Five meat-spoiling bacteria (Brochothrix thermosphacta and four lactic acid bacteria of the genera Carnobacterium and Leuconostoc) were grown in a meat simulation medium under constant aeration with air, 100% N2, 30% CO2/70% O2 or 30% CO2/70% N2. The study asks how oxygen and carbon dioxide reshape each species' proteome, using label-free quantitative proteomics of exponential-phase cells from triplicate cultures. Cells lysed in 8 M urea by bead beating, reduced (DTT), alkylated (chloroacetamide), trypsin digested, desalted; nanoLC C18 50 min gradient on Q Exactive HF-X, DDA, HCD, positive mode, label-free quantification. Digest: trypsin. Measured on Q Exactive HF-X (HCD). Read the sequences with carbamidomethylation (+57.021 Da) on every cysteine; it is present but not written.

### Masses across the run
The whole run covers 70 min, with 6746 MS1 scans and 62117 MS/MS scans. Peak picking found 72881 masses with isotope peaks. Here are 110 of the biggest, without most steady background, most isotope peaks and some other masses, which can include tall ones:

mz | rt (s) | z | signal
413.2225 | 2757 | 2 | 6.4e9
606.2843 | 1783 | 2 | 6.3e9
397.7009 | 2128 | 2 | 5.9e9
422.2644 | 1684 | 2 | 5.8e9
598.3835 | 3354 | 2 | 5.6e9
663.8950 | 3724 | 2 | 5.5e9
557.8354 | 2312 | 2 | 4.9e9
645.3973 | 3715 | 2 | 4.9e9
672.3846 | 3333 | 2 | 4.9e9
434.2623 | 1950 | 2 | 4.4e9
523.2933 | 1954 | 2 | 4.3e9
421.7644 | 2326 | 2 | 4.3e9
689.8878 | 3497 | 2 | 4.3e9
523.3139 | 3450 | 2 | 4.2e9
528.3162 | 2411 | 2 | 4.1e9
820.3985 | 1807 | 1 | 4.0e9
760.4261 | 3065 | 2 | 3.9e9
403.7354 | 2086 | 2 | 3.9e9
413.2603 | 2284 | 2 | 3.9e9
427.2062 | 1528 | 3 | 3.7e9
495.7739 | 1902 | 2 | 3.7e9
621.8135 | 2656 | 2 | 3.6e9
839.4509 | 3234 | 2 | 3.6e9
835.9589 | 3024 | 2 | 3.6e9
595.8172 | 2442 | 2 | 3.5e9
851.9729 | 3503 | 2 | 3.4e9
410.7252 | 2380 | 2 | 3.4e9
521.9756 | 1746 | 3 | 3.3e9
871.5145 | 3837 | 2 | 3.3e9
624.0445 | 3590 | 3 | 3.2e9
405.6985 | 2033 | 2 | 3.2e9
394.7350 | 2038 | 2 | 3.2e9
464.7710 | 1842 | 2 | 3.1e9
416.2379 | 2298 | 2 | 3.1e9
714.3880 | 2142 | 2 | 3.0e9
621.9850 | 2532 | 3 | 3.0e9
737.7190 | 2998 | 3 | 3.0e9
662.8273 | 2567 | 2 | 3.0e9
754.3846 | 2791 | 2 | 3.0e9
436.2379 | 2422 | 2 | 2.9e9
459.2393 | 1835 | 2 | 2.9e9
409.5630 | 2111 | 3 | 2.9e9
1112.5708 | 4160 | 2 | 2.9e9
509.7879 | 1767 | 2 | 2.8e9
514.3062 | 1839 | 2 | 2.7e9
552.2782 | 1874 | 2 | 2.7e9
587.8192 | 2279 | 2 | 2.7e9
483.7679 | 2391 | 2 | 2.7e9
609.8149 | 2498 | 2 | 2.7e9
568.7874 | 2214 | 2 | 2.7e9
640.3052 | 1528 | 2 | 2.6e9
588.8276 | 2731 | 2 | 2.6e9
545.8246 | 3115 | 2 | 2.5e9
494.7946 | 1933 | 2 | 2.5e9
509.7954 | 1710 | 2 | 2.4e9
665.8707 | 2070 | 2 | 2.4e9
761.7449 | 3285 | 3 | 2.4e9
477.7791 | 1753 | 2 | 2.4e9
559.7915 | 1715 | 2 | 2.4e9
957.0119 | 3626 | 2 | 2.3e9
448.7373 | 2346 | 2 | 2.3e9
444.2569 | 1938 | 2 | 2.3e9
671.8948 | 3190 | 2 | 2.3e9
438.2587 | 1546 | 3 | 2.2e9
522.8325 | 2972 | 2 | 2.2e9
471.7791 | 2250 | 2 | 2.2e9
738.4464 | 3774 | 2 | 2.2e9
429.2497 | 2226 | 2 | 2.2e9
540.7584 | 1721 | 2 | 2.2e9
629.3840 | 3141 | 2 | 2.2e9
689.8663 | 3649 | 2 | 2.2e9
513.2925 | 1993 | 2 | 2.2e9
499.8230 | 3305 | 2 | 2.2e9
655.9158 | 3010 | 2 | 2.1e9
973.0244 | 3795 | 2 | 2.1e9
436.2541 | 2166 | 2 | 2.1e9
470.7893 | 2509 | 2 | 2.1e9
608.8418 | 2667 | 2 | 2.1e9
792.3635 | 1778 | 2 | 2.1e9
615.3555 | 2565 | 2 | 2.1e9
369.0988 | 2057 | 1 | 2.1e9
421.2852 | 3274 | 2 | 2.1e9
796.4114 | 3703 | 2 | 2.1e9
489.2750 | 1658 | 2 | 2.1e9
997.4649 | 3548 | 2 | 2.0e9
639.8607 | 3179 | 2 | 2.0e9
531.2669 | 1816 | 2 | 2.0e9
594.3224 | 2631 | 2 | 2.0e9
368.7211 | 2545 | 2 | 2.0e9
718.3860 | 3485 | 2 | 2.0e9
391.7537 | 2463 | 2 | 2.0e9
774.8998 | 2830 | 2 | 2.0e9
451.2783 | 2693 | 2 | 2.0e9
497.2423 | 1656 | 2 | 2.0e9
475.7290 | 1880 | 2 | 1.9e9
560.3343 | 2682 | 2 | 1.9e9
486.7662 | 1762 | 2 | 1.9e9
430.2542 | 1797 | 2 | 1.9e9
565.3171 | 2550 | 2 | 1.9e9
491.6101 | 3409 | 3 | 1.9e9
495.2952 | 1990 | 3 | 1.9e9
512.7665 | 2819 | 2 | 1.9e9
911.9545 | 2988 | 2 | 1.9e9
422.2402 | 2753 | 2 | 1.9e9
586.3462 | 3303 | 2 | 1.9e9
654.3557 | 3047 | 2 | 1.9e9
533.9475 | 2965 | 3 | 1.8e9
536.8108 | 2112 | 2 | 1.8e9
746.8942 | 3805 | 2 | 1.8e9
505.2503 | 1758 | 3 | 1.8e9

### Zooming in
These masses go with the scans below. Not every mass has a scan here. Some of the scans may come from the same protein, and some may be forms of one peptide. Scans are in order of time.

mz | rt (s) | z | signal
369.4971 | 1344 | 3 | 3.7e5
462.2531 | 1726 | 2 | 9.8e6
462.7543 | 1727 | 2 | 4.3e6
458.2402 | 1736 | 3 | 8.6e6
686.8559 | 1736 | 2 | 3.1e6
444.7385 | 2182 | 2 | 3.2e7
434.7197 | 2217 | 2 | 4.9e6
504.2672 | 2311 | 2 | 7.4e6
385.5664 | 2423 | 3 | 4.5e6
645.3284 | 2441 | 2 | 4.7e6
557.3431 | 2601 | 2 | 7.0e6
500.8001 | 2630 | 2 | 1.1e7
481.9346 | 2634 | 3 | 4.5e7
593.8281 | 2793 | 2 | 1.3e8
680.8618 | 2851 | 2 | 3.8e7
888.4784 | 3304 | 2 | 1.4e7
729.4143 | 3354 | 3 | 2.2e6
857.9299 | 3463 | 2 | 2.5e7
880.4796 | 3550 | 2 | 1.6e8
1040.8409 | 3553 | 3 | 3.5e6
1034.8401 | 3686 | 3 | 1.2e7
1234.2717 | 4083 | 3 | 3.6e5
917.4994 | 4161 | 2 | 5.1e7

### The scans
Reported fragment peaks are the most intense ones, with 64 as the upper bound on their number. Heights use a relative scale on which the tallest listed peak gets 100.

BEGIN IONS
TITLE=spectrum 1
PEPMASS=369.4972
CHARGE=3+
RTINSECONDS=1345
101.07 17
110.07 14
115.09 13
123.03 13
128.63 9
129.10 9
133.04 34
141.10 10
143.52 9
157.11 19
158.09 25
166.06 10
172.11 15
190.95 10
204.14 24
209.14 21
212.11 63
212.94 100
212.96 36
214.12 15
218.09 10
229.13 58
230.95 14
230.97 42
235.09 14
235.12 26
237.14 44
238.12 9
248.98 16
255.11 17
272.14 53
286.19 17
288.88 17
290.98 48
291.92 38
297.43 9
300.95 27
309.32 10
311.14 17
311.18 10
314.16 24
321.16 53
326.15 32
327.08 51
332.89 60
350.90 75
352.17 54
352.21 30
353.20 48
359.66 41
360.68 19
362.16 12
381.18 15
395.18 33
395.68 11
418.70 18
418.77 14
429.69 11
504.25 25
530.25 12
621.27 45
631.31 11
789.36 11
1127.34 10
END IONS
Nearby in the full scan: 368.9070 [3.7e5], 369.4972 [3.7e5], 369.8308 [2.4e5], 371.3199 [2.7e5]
Best candidate: no reliable match

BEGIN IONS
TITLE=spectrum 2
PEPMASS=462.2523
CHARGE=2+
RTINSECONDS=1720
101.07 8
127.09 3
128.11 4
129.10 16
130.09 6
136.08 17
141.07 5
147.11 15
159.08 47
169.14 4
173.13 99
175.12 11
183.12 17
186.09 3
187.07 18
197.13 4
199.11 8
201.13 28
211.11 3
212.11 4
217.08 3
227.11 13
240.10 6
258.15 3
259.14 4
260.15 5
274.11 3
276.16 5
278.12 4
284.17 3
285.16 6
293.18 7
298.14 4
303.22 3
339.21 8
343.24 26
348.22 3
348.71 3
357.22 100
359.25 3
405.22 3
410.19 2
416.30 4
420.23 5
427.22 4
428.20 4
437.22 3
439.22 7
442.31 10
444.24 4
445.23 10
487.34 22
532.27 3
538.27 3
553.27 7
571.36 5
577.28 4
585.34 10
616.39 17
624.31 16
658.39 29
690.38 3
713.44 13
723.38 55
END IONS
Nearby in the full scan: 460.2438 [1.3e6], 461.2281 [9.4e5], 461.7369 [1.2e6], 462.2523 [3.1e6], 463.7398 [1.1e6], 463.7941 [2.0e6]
Best candidate: TVVANYEK (very high)
Identified fragments:
y1 147.11
y2 276.16
y3 439.22
y4 553.27
y5 624.31
y6 723.38
b2 201.13
y1-H2O 129.10
y1-NH3 130.09
y2-H2O 258.15
b2-H2O 183.12
a2 173.13
internal VAN 285.16
Imm-Y 136.08

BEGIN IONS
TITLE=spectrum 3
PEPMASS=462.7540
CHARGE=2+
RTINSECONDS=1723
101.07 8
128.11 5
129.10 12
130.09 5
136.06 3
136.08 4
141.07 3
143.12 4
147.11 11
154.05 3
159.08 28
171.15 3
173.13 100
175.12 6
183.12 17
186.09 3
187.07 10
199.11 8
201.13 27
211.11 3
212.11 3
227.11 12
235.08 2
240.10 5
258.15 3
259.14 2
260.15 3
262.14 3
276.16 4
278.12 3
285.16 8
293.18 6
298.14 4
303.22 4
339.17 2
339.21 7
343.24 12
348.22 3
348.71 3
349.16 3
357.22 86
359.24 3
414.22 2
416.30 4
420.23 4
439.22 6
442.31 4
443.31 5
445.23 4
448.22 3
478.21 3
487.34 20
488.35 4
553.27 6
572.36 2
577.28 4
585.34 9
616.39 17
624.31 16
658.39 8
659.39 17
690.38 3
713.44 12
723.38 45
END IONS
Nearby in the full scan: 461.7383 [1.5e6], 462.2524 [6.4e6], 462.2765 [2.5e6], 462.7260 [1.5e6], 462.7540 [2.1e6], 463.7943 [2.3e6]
Best candidate: TVVANYEK as its M+1 isotope (very high)
Identified fragments:
y1 147.11
y2 276.16
y3 439.22
y4 553.27
y5 624.31
y6 723.38
b2 201.13
y1-H2O 129.10
y1-NH3 130.09
y2-H2O 258.15
b2-H2O 183.12
a2 173.13
internal VAN 285.16
internal ANY 349.16
internal VANY 448.22
Imm-Y 136.08

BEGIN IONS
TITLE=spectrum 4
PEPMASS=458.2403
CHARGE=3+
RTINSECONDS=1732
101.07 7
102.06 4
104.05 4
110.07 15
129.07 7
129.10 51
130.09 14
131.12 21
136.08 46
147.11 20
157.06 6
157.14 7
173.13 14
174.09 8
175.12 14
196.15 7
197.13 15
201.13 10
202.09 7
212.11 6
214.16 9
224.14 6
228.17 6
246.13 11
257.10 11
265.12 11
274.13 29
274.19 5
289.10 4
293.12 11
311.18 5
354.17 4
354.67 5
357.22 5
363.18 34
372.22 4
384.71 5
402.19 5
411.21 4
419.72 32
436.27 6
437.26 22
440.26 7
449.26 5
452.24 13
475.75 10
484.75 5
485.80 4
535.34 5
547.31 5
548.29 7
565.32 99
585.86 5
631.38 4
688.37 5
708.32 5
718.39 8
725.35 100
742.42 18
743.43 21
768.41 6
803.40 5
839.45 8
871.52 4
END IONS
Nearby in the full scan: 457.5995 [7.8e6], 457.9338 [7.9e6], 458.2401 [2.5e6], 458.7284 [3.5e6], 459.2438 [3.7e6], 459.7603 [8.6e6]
Best candidate: QLYEASSHPNVK (high)
Identified fragments:
y1 147.11
y7 768.41
y7 2+ 384.71
y8 839.45
y9 2+ 484.75
y1-H2O 129.10
y1-NH3 130.09
y2-H2O 228.17
y4-NH3 440.26
y9-H2O 2+ 475.75
b2-H2O 224.14
a1 101.07
a2 214.16
precursor-H2O 3+ 452.24
internal PNV 311.18
Imm-E 102.06
Imm-H 110.07
Imm-Y 136.08

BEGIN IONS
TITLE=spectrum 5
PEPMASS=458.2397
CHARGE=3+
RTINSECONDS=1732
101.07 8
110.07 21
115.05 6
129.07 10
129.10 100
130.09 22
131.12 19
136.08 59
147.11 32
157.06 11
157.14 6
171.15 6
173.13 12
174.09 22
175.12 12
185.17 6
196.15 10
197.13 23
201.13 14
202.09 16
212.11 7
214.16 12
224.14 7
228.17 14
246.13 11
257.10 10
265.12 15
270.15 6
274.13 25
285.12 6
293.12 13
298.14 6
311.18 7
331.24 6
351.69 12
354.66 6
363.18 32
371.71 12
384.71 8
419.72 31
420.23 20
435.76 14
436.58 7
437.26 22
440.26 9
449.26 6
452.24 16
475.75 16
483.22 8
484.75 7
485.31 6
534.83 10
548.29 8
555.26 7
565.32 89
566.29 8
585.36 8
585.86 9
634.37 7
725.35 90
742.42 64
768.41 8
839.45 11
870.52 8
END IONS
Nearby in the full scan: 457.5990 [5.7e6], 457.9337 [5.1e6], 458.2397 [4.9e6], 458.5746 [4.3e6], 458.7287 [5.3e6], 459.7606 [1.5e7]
The same precursor as scan 4 and at about the same time. Shared peaks include scan 4's y1, y7, y7 2+, y8 and y9 2+.
Best candidate: QLYEASSHPNVK (high)
Identified fragments:
y1 147.11
y7 768.41
y7 2+ 384.71
y8 839.45
y8 2+ 420.23
y9 2+ 484.75
y10 2+ 566.29
y1-H2O 129.10
y1-NH3 130.09
y2-H2O 228.17
y4-NH3 440.26
y9-H2O 2+ 475.75
b2-H2O 224.14
b10-H2O 2+ 555.26
a1 101.07
a2 214.16
precursor-H2O 3+ 452.24
internal PNV 311.18
Imm-H 110.07
Imm-Y 136.08

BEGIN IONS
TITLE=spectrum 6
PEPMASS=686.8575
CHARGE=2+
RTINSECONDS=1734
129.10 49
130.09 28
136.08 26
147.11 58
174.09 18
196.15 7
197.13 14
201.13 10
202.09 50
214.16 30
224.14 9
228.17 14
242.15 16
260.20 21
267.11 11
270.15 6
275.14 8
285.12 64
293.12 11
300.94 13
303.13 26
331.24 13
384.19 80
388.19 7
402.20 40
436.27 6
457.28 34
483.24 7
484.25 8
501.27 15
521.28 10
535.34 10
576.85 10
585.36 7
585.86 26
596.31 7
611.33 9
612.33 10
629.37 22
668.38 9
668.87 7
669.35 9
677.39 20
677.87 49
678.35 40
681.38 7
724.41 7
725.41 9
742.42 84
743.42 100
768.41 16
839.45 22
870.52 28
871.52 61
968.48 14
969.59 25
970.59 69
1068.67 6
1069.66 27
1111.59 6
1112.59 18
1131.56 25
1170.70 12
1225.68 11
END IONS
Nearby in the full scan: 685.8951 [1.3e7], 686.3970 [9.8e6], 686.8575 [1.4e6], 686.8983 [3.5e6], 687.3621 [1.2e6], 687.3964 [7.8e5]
Same neutral mass as scan 4, in a different charge state and at about the same time. Recurring here: scan 4's y1, y7 and y8.
Best candidate: QLYEASSHPNVK (very high)
Identified fragments:
y1 147.11
y4 457.28
y6 681.38
y7 768.41
y8 839.45
y10 1131.56
b2 242.15
y1-H2O 129.10
y1-NH3 130.09
y2-H2O 228.17
b2-H2O 224.14
b3-NH3 388.19
a2 214.16
Imm-Y 136.08

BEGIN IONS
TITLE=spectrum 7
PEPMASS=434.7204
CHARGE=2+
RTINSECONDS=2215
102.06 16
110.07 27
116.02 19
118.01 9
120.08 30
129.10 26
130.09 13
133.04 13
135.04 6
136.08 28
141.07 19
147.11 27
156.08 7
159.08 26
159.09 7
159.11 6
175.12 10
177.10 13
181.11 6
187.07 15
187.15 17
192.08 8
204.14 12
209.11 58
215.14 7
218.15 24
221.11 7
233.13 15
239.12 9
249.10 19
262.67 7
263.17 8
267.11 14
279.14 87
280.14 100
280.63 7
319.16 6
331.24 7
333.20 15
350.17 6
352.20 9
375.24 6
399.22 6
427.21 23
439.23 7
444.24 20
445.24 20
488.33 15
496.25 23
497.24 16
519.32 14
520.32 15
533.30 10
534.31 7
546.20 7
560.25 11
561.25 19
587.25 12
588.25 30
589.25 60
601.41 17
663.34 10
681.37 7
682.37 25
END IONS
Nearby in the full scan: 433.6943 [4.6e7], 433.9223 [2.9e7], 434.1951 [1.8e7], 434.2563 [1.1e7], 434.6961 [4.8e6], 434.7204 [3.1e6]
Best candidate: GESVYWK (low)
Identified fragments:
y1 147.11
y2 333.20
y5 682.37
b2 187.07
y1-H2O 129.10
y1-NH3 130.09
a2 159.08
Imm-E 102.06
Imm-Y 136.08
Imm-W 159.09
Probably co-isolated: LTHSIEVSTIAK (3+), giving b2 215.14, y2 218.15, y3 331.24, b3 352.20, b4 439.23, y5 519.32, b6 681.37

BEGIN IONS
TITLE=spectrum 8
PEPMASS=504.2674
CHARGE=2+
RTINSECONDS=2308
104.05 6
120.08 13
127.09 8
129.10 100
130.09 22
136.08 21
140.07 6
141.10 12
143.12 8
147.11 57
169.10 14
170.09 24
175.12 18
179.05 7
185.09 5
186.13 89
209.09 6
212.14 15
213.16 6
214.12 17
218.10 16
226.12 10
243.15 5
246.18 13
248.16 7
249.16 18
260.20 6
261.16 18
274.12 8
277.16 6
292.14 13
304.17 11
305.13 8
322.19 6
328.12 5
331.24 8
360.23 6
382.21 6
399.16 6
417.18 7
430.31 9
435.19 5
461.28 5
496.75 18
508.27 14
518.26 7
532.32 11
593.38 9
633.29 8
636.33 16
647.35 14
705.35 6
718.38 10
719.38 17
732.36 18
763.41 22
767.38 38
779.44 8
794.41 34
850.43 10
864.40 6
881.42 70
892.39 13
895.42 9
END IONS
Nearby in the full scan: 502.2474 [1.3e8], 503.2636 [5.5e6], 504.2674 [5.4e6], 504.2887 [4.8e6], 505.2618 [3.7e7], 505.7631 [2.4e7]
Best candidate: NVFDATVNK (very high)
Identified fragments:
y1 147.11
y2 261.16
y3 360.23
y4 461.28
y5 532.32
y6 647.35
y7 794.41
b2 214.12
y1-H2O 129.10
y1-NH3 130.09
a2 186.13
internal FDAT 435.19
Imm-F 120.08
Probably co-isolated: KNMQWFR (2+), giving y1 175.12, b2 243.15, y2 322.19, y3 508.27, y4 636.33, y5 767.38, y6 881.42

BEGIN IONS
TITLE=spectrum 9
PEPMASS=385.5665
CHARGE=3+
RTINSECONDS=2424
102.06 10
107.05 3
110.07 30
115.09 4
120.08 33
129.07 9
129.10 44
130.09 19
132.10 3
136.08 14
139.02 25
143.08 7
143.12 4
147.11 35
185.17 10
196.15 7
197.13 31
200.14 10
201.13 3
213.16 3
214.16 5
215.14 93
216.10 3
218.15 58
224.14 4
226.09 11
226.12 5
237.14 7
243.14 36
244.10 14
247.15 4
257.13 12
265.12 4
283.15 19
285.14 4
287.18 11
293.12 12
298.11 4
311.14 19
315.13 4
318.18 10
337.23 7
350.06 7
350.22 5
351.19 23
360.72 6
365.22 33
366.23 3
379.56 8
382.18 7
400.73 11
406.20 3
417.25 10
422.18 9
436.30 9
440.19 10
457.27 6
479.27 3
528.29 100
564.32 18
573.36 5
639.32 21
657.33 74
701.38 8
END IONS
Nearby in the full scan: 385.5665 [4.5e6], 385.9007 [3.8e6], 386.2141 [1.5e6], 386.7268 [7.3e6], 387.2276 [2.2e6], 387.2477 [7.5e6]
Best candidate: QIIVHFVGNK (very high)
Identified fragments:
y1 147.11
y3 318.18
y4 417.25
y5 564.32
y6 701.38
y6 2+ 351.19
y7 2+ 400.73
y8 2+ 457.27
y1-H2O 129.10
y1-NH3 130.09
b2-H2O 224.14
b3-H2O 337.23
b4-H2O 436.30
b5-H2O 573.36
b5-H2O 2+ 287.18
b6-H2O 2+ 360.72
a2 214.16
precursor-H2O 3+ 379.56
internal IVH 350.22
Imm-H 110.07
Imm-F 120.08

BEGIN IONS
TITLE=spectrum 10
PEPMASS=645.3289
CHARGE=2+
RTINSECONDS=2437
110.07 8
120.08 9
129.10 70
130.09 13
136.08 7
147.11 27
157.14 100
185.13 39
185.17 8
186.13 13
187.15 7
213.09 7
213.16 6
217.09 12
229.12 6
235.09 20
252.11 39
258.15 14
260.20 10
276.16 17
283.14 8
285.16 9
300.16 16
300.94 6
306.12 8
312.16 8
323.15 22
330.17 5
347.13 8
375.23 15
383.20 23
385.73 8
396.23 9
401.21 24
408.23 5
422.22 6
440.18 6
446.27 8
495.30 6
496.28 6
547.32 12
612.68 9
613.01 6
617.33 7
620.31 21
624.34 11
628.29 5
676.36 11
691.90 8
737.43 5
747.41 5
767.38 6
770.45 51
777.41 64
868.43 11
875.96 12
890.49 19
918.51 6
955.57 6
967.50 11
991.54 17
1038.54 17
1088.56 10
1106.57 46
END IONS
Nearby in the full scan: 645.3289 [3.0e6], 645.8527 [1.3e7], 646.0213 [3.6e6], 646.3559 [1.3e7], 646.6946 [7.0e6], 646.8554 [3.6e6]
Best candidate: NHAVTFPDNFK (very high)
Identified fragments:
y1 147.11
y3 408.23
y5 620.31
y7 868.43
y8 967.50
y9 1038.54
b2 252.11
b3 323.15
b4 422.22
y1-H2O 129.10
y1-NH3 130.09
b2-NH3 235.09
b3-NH3 306.12
Imm-H 110.07
Imm-F 120.08
Probably co-isolated: AIDTITETAVEK (2+), giving b2 185.13, y2 276.16, b3 300.16, y3 375.23, b4 401.21, y4 446.27, y5 547.32, y6 676.36, y7 777.41, y8 890.49, y9 991.54, y10 1106.57

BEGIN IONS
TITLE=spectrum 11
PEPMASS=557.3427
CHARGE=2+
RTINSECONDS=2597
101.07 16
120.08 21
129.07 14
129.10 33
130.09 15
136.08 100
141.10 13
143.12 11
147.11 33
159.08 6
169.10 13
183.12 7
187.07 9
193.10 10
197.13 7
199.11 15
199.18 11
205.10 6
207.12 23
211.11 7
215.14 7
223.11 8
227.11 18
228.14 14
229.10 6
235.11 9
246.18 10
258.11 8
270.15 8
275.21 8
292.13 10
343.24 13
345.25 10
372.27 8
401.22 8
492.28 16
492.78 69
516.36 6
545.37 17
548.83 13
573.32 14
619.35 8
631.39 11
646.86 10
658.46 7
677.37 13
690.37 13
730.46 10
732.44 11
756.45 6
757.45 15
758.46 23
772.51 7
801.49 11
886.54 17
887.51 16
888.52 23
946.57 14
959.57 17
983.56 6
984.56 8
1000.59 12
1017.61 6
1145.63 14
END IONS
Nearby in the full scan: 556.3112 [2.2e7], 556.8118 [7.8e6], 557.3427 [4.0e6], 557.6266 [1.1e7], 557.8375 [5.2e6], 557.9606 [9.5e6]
Best candidate: INNNISIVVK (very high)
Identified fragments:
y1 147.11
y2 246.18
y3 345.25
y5 545.37
y6 658.46
y7 772.51
y8 886.54
y9 1000.59
b2 228.14
y1-H2O 129.10
y1-NH3 130.09
y9-NH3 983.56
y9-NH3 2+ 492.28
b2-NH3 211.11
precursor-NH3 2+ 548.83
y9-NH3 M+1 984.56
Probably co-isolated: AGYSFGEASAVDQLKK (3+), giving b2 129.07, y2 275.21, b3 292.13, y4 516.36, y5 631.39, y6 730.46, y7 801.49, y8 888.52, y9 959.57, y11 1145.63

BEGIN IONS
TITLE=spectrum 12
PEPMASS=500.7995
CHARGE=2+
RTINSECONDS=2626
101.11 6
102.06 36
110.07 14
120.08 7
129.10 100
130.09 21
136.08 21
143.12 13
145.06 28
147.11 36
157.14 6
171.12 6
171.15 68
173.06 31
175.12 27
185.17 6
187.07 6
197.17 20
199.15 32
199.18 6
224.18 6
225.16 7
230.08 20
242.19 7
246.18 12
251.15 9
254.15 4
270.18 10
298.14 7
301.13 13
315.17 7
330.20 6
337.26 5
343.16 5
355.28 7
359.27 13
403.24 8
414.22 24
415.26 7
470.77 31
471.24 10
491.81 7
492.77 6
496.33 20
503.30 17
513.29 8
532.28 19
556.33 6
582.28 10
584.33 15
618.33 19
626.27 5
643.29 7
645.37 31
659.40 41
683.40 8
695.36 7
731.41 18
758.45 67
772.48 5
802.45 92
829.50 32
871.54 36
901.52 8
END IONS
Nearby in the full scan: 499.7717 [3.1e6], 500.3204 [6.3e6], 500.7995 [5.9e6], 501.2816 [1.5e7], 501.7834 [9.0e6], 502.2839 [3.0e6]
Best candidate: VVALDNLTR (very high)
Identified fragments:
y1 175.12
y4 503.30
y5 618.33
y6 731.41
y7 802.45
y8 901.52
b2 199.15
b3 270.18
a2 171.15
a3 242.19
internal LDN 343.16
Probably co-isolated: KLLIEIDR (2+), giving b3 355.28, y3 403.24, y4 532.28, y5 645.37, y6 758.45, y7 871.54

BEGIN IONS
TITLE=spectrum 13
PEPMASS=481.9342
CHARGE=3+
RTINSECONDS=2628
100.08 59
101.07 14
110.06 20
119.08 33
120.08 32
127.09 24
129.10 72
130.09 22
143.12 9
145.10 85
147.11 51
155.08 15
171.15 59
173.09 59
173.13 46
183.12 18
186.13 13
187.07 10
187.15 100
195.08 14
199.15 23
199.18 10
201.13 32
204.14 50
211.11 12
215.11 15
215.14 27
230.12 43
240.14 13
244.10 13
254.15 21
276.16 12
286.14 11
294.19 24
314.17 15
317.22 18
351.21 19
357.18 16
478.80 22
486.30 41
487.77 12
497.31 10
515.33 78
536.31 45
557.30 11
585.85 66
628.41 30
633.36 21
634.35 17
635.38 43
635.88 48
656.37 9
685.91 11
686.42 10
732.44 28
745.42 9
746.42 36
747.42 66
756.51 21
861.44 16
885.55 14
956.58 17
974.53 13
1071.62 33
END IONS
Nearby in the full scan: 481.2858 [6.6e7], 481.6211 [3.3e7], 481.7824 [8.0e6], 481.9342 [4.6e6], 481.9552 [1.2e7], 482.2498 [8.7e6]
Best candidate: LNEIIDDLNKEK (high)
Identified fragments:
y1 147.11
y2 276.16
y6 746.42
y7 861.44
y8 974.53
y8 2+ 487.77
b3 357.18
y1-H2O 129.10
y1-NH3 130.09
b2-NH3 211.11

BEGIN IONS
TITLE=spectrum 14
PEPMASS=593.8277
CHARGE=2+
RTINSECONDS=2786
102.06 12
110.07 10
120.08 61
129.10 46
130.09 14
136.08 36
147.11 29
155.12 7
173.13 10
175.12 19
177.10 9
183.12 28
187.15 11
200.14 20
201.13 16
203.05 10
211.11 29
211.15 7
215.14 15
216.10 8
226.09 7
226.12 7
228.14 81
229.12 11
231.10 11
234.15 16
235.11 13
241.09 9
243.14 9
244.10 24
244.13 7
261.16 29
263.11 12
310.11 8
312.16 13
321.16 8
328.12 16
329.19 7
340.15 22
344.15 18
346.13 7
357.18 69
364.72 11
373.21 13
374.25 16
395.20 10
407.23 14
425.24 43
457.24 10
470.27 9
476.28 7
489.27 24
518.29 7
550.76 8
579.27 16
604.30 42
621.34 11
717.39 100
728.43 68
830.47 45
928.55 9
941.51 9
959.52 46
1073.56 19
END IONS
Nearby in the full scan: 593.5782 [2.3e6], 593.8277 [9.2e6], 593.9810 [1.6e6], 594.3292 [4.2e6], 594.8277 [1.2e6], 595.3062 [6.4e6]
Relative to scan 13, this peptide measures about 257.14 Da lighter. Shared peaks include scan 13's b3 and y1. Moved by the same mass: scan 13's y6 to 489.27 (y4 here), y7 to 604.30 (y5 here), y8 to 717.39 (y6 here).
Best candidate: LNEIIDDLNK (very high)
Identified fragments:
y1 147.11
y2 261.16
y3 374.25
y4 489.27
y5 604.30
y6 717.39
y7 830.47
y8 959.52
y9 1073.56
b2 228.14
b3 357.18
b4 470.27
y1-H2O 129.10
y1-NH3 130.09
y2-NH3 244.13
y8-H2O 941.51
b2-NH3 211.11
b3-NH3 340.15
a2 200.14
a3 329.19
internal ID-CO 201.13
internal EI-CO 215.14
internal NE-CO 216.10
internal NE-H2O 226.09
internal ID 229.12
internal EI 243.14
internal NE 244.10
internal IDD 344.15
internal IIDD 457.24
Imm-E 102.06

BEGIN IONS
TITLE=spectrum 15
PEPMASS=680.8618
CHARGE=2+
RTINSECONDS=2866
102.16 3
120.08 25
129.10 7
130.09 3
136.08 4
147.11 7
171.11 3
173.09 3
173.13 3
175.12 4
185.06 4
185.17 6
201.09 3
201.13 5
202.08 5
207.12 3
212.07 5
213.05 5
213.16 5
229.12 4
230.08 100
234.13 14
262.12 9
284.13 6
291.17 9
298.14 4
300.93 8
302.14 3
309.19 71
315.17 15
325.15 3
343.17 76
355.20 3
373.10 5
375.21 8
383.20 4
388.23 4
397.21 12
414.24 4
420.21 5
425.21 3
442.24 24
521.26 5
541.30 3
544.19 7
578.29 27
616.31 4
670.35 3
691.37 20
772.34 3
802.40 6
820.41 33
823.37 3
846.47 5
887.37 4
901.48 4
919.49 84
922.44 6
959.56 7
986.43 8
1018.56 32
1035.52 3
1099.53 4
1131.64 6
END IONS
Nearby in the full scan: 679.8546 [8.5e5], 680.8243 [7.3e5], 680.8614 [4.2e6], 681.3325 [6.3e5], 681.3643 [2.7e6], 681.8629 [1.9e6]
Best candidate: DNLVVEIGTEGSK (very high)
Identified fragments:
y1 147.11
y3 291.17
y4 420.21
y5 521.26
y6 578.29
y7 691.37
y8 820.41
y9 919.49
y10 1018.56
y11 1131.64
b2 230.08
b3 343.17
b4 442.24
b5 541.30
b6 670.35
y1-H2O 129.10
y1-NH3 130.09
y8-H2O 802.40
y9-H2O 901.48
b2-H2O 212.07
b2-NH3 213.05
b3-H2O 325.15
b4-NH3 425.21
a2 202.08
a3 315.17
a4 414.24
internal IG 171.11
internal LV-CO 185.17
internal VE-CO 201.13
internal LV 213.16
internal VE 229.12

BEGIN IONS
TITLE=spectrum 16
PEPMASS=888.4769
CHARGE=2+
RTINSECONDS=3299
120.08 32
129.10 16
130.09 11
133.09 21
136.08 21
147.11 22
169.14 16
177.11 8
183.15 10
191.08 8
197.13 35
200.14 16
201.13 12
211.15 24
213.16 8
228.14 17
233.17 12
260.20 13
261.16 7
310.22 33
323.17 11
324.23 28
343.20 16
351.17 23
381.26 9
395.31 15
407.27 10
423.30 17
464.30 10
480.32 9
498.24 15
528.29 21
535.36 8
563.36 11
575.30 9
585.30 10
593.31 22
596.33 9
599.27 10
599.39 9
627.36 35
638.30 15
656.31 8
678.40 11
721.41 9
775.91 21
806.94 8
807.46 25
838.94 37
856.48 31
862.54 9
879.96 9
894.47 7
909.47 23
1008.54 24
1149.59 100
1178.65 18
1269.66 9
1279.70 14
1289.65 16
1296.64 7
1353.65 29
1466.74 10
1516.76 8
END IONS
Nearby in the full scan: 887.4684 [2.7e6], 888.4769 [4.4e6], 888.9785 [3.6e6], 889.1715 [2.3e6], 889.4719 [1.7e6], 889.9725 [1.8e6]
Best candidate: VPLLGM(+15.99)PGTTDAAEFIK (very high)
Identified fragments:
y1 147.11
y2 260.20
y3 407.27
y6 678.40
y8 894.47
y11 1149.59
y11 2+ 575.30
y12 1296.64
y13 1353.65
y14 1466.74
y16 2+ 838.94
b2 197.13
b3 310.22
b4 423.30
b5 480.32
b6 627.36
b15 1516.76
y1-H2O 129.10
y1-NH3 130.09
y13-CH4SO 1289.65
y16-CH4SO 2+ 806.94
b6-CH4SO 563.36
a2 169.14
a4 395.31
precursor-CH4SO 2+ 856.48
precursor-NH3 2+ 879.96
internal PL-CO 183.15
internal PL 211.15
internal FI-CO 233.17
internal FI 261.16
internal PLL 324.23
internal PLLG 381.26
internal PLLGM(+15.99) 528.29
Imm-F 120.08

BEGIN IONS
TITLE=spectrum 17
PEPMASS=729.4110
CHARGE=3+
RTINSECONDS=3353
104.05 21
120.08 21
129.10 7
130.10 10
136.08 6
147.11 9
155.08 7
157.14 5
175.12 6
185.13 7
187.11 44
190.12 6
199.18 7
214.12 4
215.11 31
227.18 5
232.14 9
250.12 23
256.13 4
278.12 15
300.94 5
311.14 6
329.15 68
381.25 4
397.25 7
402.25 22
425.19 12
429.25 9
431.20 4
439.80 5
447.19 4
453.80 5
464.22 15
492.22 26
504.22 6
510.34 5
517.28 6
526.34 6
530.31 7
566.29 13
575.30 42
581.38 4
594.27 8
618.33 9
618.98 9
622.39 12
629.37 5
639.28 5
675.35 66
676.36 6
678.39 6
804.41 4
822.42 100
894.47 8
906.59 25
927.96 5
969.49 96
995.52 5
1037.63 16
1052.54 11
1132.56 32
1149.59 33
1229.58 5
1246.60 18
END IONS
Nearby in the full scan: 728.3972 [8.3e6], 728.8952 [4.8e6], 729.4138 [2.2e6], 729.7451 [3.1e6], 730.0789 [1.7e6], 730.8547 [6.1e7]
Against scan 16, the neutral mass is about 410.27 Da heavier. Shared peaks include that scan's y1, y6, y8, y11 and y11 2+. Moved by the same mass: scan 16's b6 to 1037.63 (b10 here).
Best candidate: IGQKVPLLGMPGTTDAAEFIK (high)
Identified fragments:
y1 147.11
y6 678.39
y8 894.47
y9 995.52
y10 1052.54
y11 1149.59
y11 2+ 575.30
b5 526.34
b9 906.59
b9 2+ 453.80
b10 1037.63
y1-H2O 129.10
y11-NH3 1132.56
y11-H2O 2+ 566.29
internal PGT 256.13
internal PLLG 381.25
Imm-M 104.05
Imm-F 120.08

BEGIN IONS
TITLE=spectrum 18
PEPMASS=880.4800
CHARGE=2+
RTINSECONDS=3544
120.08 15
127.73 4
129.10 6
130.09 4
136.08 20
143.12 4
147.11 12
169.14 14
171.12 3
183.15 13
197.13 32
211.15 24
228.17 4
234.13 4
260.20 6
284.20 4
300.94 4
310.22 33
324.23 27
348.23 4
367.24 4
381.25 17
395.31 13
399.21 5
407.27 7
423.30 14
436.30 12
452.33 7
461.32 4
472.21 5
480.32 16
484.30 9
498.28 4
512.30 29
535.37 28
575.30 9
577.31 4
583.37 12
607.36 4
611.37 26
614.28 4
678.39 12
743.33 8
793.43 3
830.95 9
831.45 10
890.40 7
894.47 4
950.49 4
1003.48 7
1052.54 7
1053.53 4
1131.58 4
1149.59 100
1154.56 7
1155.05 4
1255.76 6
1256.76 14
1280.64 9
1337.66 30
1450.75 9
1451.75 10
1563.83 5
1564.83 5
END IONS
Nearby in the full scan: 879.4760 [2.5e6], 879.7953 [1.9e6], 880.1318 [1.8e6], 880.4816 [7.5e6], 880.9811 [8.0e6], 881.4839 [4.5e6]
Relative to scan 16, this peptide measures about 15.99 Da lighter. Recurring here: scan 16's b5, y1, y2, y3, y6, y8, y11 and y11 2+. Shifted by that mass, divided by the ion's charge: that scan's b6 to 611.37, y12 to 1280.64, y13 to 1337.66, y14 to 1450.75, y16 2+ to 830.95.
Best candidate: VPLLGMPGTTDAAEFIK (very high)
Identified fragments:
y1 147.11
y2 260.20
y3 407.27
y5 607.36
y6 678.39
y7 793.43
y8 894.47
y10 1052.54
y11 1149.59
y11 2+ 575.30
y12 1280.64
y13 1337.66
y14 1450.75
y15 1563.83
y16 2+ 830.95
b2 197.13
b3 310.22
b4 423.30
b5 480.32
b6 611.37
y1-H2O 129.10
y1-NH3 130.09
y11-H2O 1131.58
a2 169.14
a4 395.31
a5 452.33
a6 583.37
internal LG-CO 143.12
internal LG 171.12
internal PL-CO 183.15
internal PL 211.15
internal LLG 284.20
internal PLL 324.23
internal PLLG 381.25
internal LGMP 399.21
internal PGTTD 472.21
internal PLLGM 512.30
Imm-F 120.08
y16 2+ M+1 831.45
y14 M+1 1451.75
y15 M+1 1564.83

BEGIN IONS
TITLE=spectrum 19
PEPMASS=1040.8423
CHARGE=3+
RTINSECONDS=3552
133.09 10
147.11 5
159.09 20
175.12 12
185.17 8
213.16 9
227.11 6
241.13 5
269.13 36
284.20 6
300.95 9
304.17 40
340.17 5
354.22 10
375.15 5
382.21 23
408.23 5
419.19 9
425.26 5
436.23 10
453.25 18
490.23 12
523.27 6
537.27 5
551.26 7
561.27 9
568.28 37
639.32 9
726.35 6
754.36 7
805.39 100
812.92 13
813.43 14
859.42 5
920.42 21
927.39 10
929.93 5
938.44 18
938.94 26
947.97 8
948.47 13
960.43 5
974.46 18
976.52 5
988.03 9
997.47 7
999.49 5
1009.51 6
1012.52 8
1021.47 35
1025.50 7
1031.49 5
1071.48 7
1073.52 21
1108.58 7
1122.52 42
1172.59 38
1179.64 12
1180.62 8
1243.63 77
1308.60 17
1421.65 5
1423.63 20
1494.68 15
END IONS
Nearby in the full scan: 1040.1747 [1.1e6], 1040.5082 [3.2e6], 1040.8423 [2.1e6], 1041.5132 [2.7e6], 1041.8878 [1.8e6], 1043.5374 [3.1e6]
Best candidate: VLAFSGHM(+15.99)DVVAPGNLADWTTDPFAADER as its M+2 isotope (high); else VLAFSGH(+15.99)MDVVAPGNLADWTTDPFAADER as its M+2 isotope (very low)
The fragments leave the site open.
Identified fragments for the leading candidate:
y1 175.12
y2 304.17
y3 419.19
y4 490.23
y5 561.27
y7 805.39
y8 920.42
y9 1021.47
y10 1122.52
y11 1308.60
y12 1423.63
y13 1494.68
y17 2+ 938.44
b2 213.16
b3 284.20
b8 859.42
b9 974.46
b10 1073.52
b10 2+ 537.27
b11 1172.59
b12 1243.63
b16 2+ 812.92
y17-NH3 2+ 929.93
b12-CH4SO 1179.64
a2 185.17
internal PGN 269.13
internal APGN 340.17
internal PGNL 382.21
internal PGNLA 453.25
internal PGNLAD 568.28
Imm-W 159.09
b16 2+ M+1 813.43
y17 2+ M+1 938.94

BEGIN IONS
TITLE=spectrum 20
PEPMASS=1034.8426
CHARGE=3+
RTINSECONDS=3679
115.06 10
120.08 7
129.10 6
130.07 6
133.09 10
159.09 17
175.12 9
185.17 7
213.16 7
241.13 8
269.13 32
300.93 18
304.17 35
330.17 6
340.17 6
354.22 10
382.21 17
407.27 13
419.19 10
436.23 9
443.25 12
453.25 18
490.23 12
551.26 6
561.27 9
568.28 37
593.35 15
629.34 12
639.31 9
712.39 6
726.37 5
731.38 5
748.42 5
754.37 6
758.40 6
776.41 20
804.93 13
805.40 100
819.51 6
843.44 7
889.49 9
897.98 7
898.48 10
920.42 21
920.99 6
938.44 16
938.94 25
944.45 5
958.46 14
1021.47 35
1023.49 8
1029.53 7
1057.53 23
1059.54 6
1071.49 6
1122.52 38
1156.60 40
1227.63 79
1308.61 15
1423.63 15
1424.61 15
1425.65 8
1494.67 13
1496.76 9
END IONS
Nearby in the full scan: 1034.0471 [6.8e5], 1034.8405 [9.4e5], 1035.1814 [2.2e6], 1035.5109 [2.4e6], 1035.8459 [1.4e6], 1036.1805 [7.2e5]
Best candidate: VLAFSGHMDVVAPGNLADWTTDPFAADER (very high)
Identified fragments:
y1 175.12
y2 304.17
y3 419.19
y4 490.23
y5 561.27
y7 805.40
y8 920.42
y9 1021.47
y10 1122.52
y11 1308.61
y12 1423.63
y13 1494.67
y17 2+ 938.44
y19 2+ 1023.49
b2 213.16
b7 712.39
b8 843.44
b9 958.46
b10 1057.53
b11 1156.60
b12 1227.63
b16 2+ 804.93
a2 185.17
a10 1029.53
internal PGN 269.13
internal APGN 340.17
internal PGNL 382.21
internal PGNLA 453.25
internal PGNLAD 568.28
Imm-F 120.08
Imm-W 159.09
y17 2+ M+1 938.94

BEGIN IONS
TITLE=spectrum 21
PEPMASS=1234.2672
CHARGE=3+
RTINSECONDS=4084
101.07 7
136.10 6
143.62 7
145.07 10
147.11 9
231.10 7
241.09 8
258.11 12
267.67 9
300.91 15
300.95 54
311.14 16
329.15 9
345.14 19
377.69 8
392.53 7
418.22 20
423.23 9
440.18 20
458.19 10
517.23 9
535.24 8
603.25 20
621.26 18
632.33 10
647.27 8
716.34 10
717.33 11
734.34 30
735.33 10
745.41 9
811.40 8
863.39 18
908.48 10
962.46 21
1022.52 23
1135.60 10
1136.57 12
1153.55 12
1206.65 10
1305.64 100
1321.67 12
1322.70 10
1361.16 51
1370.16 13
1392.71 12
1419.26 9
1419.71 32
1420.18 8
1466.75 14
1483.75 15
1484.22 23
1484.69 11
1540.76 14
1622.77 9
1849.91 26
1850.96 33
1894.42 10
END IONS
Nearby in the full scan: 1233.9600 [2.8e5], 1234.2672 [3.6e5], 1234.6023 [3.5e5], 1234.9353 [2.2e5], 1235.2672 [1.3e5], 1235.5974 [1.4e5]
Best candidate: EAQEYLEVQ(+0.98)PEINLEDFADTLVEESKQEEFK (high); else EAQEYLEVQPEIN(+0.98)LEDFADTLVEESKQEEFK (very low)
The fragments leave the site open.
Identified fragments for the leading candidate:
y1 147.11
y3 423.23
y9 1153.55
y12 1466.75
y22 2+ 1305.64
y23 2+ 1370.16
y24 2+ 1419.71
y25 2+ 1484.22
y26 2+ 1540.76
b3 329.15
b4 458.19
b5 621.26
b6 734.34
b7 863.39
b8 962.46
y4-NH3 535.24
y23-H2O 2+ 1361.16
b3-H2O 311.14
b4-H2O 440.18
b5-H2O 603.25
internal QE 258.11
Imm-Q 101.07

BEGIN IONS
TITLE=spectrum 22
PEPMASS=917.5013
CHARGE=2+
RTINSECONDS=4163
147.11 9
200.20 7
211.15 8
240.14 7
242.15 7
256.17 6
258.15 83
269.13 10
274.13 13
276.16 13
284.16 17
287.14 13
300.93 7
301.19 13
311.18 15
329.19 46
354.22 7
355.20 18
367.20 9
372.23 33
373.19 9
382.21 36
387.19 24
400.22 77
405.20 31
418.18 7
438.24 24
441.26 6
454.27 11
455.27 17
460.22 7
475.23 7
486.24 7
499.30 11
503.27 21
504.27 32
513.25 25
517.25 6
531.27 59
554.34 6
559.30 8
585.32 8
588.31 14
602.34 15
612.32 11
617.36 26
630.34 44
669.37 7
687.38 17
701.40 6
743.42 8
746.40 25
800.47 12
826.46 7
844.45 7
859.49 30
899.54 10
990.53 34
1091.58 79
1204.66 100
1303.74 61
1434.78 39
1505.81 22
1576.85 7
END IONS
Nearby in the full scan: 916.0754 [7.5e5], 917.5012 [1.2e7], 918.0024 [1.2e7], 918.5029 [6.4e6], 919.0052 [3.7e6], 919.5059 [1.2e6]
Best candidate: SGLAAMIIAM(+15.99)IELVEEK (very high)
Identified fragments:
y1 147.11
y2 276.16
y3 405.20
y4 504.27
y5 617.36
y6 746.40
y7 859.49
y11 1303.74
y12 1434.78
y13 1505.81
y14 1576.85
b3 258.15
b4 329.19
b5 400.22
b6 531.27
y3-H2O 387.19
b3-H2O 240.14
b4-H2O 311.18
b5-H2O 382.21
b6-H2O 513.25
a4 301.19
a5 372.23
a6 503.27
internal GLA 242.15
internal LAA 256.17
internal AAM 274.13

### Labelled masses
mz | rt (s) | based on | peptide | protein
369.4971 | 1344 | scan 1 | unknown | -
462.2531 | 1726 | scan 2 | TVVANYEK | Nucleoid-associated protein (A0AAW8R767)
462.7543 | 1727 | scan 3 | TVVANYEK as its M+1 isotope | Nucleoid-associated protein (A0AAW8R767)
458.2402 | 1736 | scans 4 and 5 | QLYEASSHPNVK | Nucleoid-associated protein (A0AAW8R767)
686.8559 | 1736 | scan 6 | QLYEASSHPNVK | Nucleoid-associated protein (A0AAW8R767)
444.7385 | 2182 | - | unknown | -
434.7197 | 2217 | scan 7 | GESVYWK (uncertain) | Nucleoid-associated protein (A0AAW8R767), if the peptide is right
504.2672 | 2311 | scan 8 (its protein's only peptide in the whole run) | NVFDATVNK | Uncharacterized protein (A0AAW8REM3) (rests on one peptide)
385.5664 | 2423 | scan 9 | QIIVHFVGNK | Nucleoid-associated protein (A0AAW8R767)
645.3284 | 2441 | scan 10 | NHAVTFPDNFK | Nucleoid-associated protein (A0AAW8R767)
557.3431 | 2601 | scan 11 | INNNISIVVK | Nucleoid-associated protein (A0AAW8R767)
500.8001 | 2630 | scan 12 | VVALDNLTR | Nucleoid-associated protein (A0AAW8R767)
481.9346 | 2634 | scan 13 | LNEIIDDLNKEK | Probable succinyl-diaminopimelate desuccinylase (A0A7Z8G6Y6)
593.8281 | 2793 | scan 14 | LNEIIDDLNK | Probable succinyl-diaminopimelate desuccinylase (A0A7Z8G6Y6)
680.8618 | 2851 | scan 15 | DNLVVEIGTEGSK | Probable succinyl-diaminopimelate desuccinylase (A0A7Z8G6Y6)
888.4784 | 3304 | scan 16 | VPLLGM(+15.99)PGTTDAAEFIK | Probable succinyl-diaminopimelate desuccinylase (A0A7Z8G6Y6)
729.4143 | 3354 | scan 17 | IGQKVPLLGMPGTTDAAEFIK | Probable succinyl-diaminopimelate desuccinylase (A0A7Z8G6Y6)
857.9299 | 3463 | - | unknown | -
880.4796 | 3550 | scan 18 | VPLLGMPGTTDAAEFIK | Probable succinyl-diaminopimelate desuccinylase (A0A7Z8G6Y6)
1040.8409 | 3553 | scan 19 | VLAFSGHM(+15.99)DVVAPGNLADWTTDPFAADER as its M+2 isotope (site uncertain) | Probable succinyl-diaminopimelate desuccinylase (A0A7Z8G6Y6)
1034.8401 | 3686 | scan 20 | VLAFSGHMDVVAPGNLADWTTDPFAADER | Probable succinyl-diaminopimelate desuccinylase (A0A7Z8G6Y6)
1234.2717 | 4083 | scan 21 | EAQEYLEVQ(+0.98)PEINLEDFADTLVEESKQEEFK (site uncertain) | a variant or close relative of Nucleoid-associated protein (A0AAW8R767)
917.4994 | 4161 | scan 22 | SGLAAMIIAM(+15.99)IELVEEK | a variant or close relative of Probable succinyl-diaminopimelate desuccinylase (A0A7Z8G6Y6)

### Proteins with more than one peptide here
- Scans 2, 3, 4, 5, 6, 9, 10, 11, 12 and 21: 7 peptides of Nucleoid-associated protein (MX635_04515, A0AAW8R767) or of its close relatives. Scan 7 may belong here too.
- Scans 13, 14, 15, 16, 17, 18, 19, 20 and 22: 7 peptides of Probable succinyl-diaminopimelate desuccinylase (CKN69_00170, A0A7Z8G6Y6) or of its close relatives.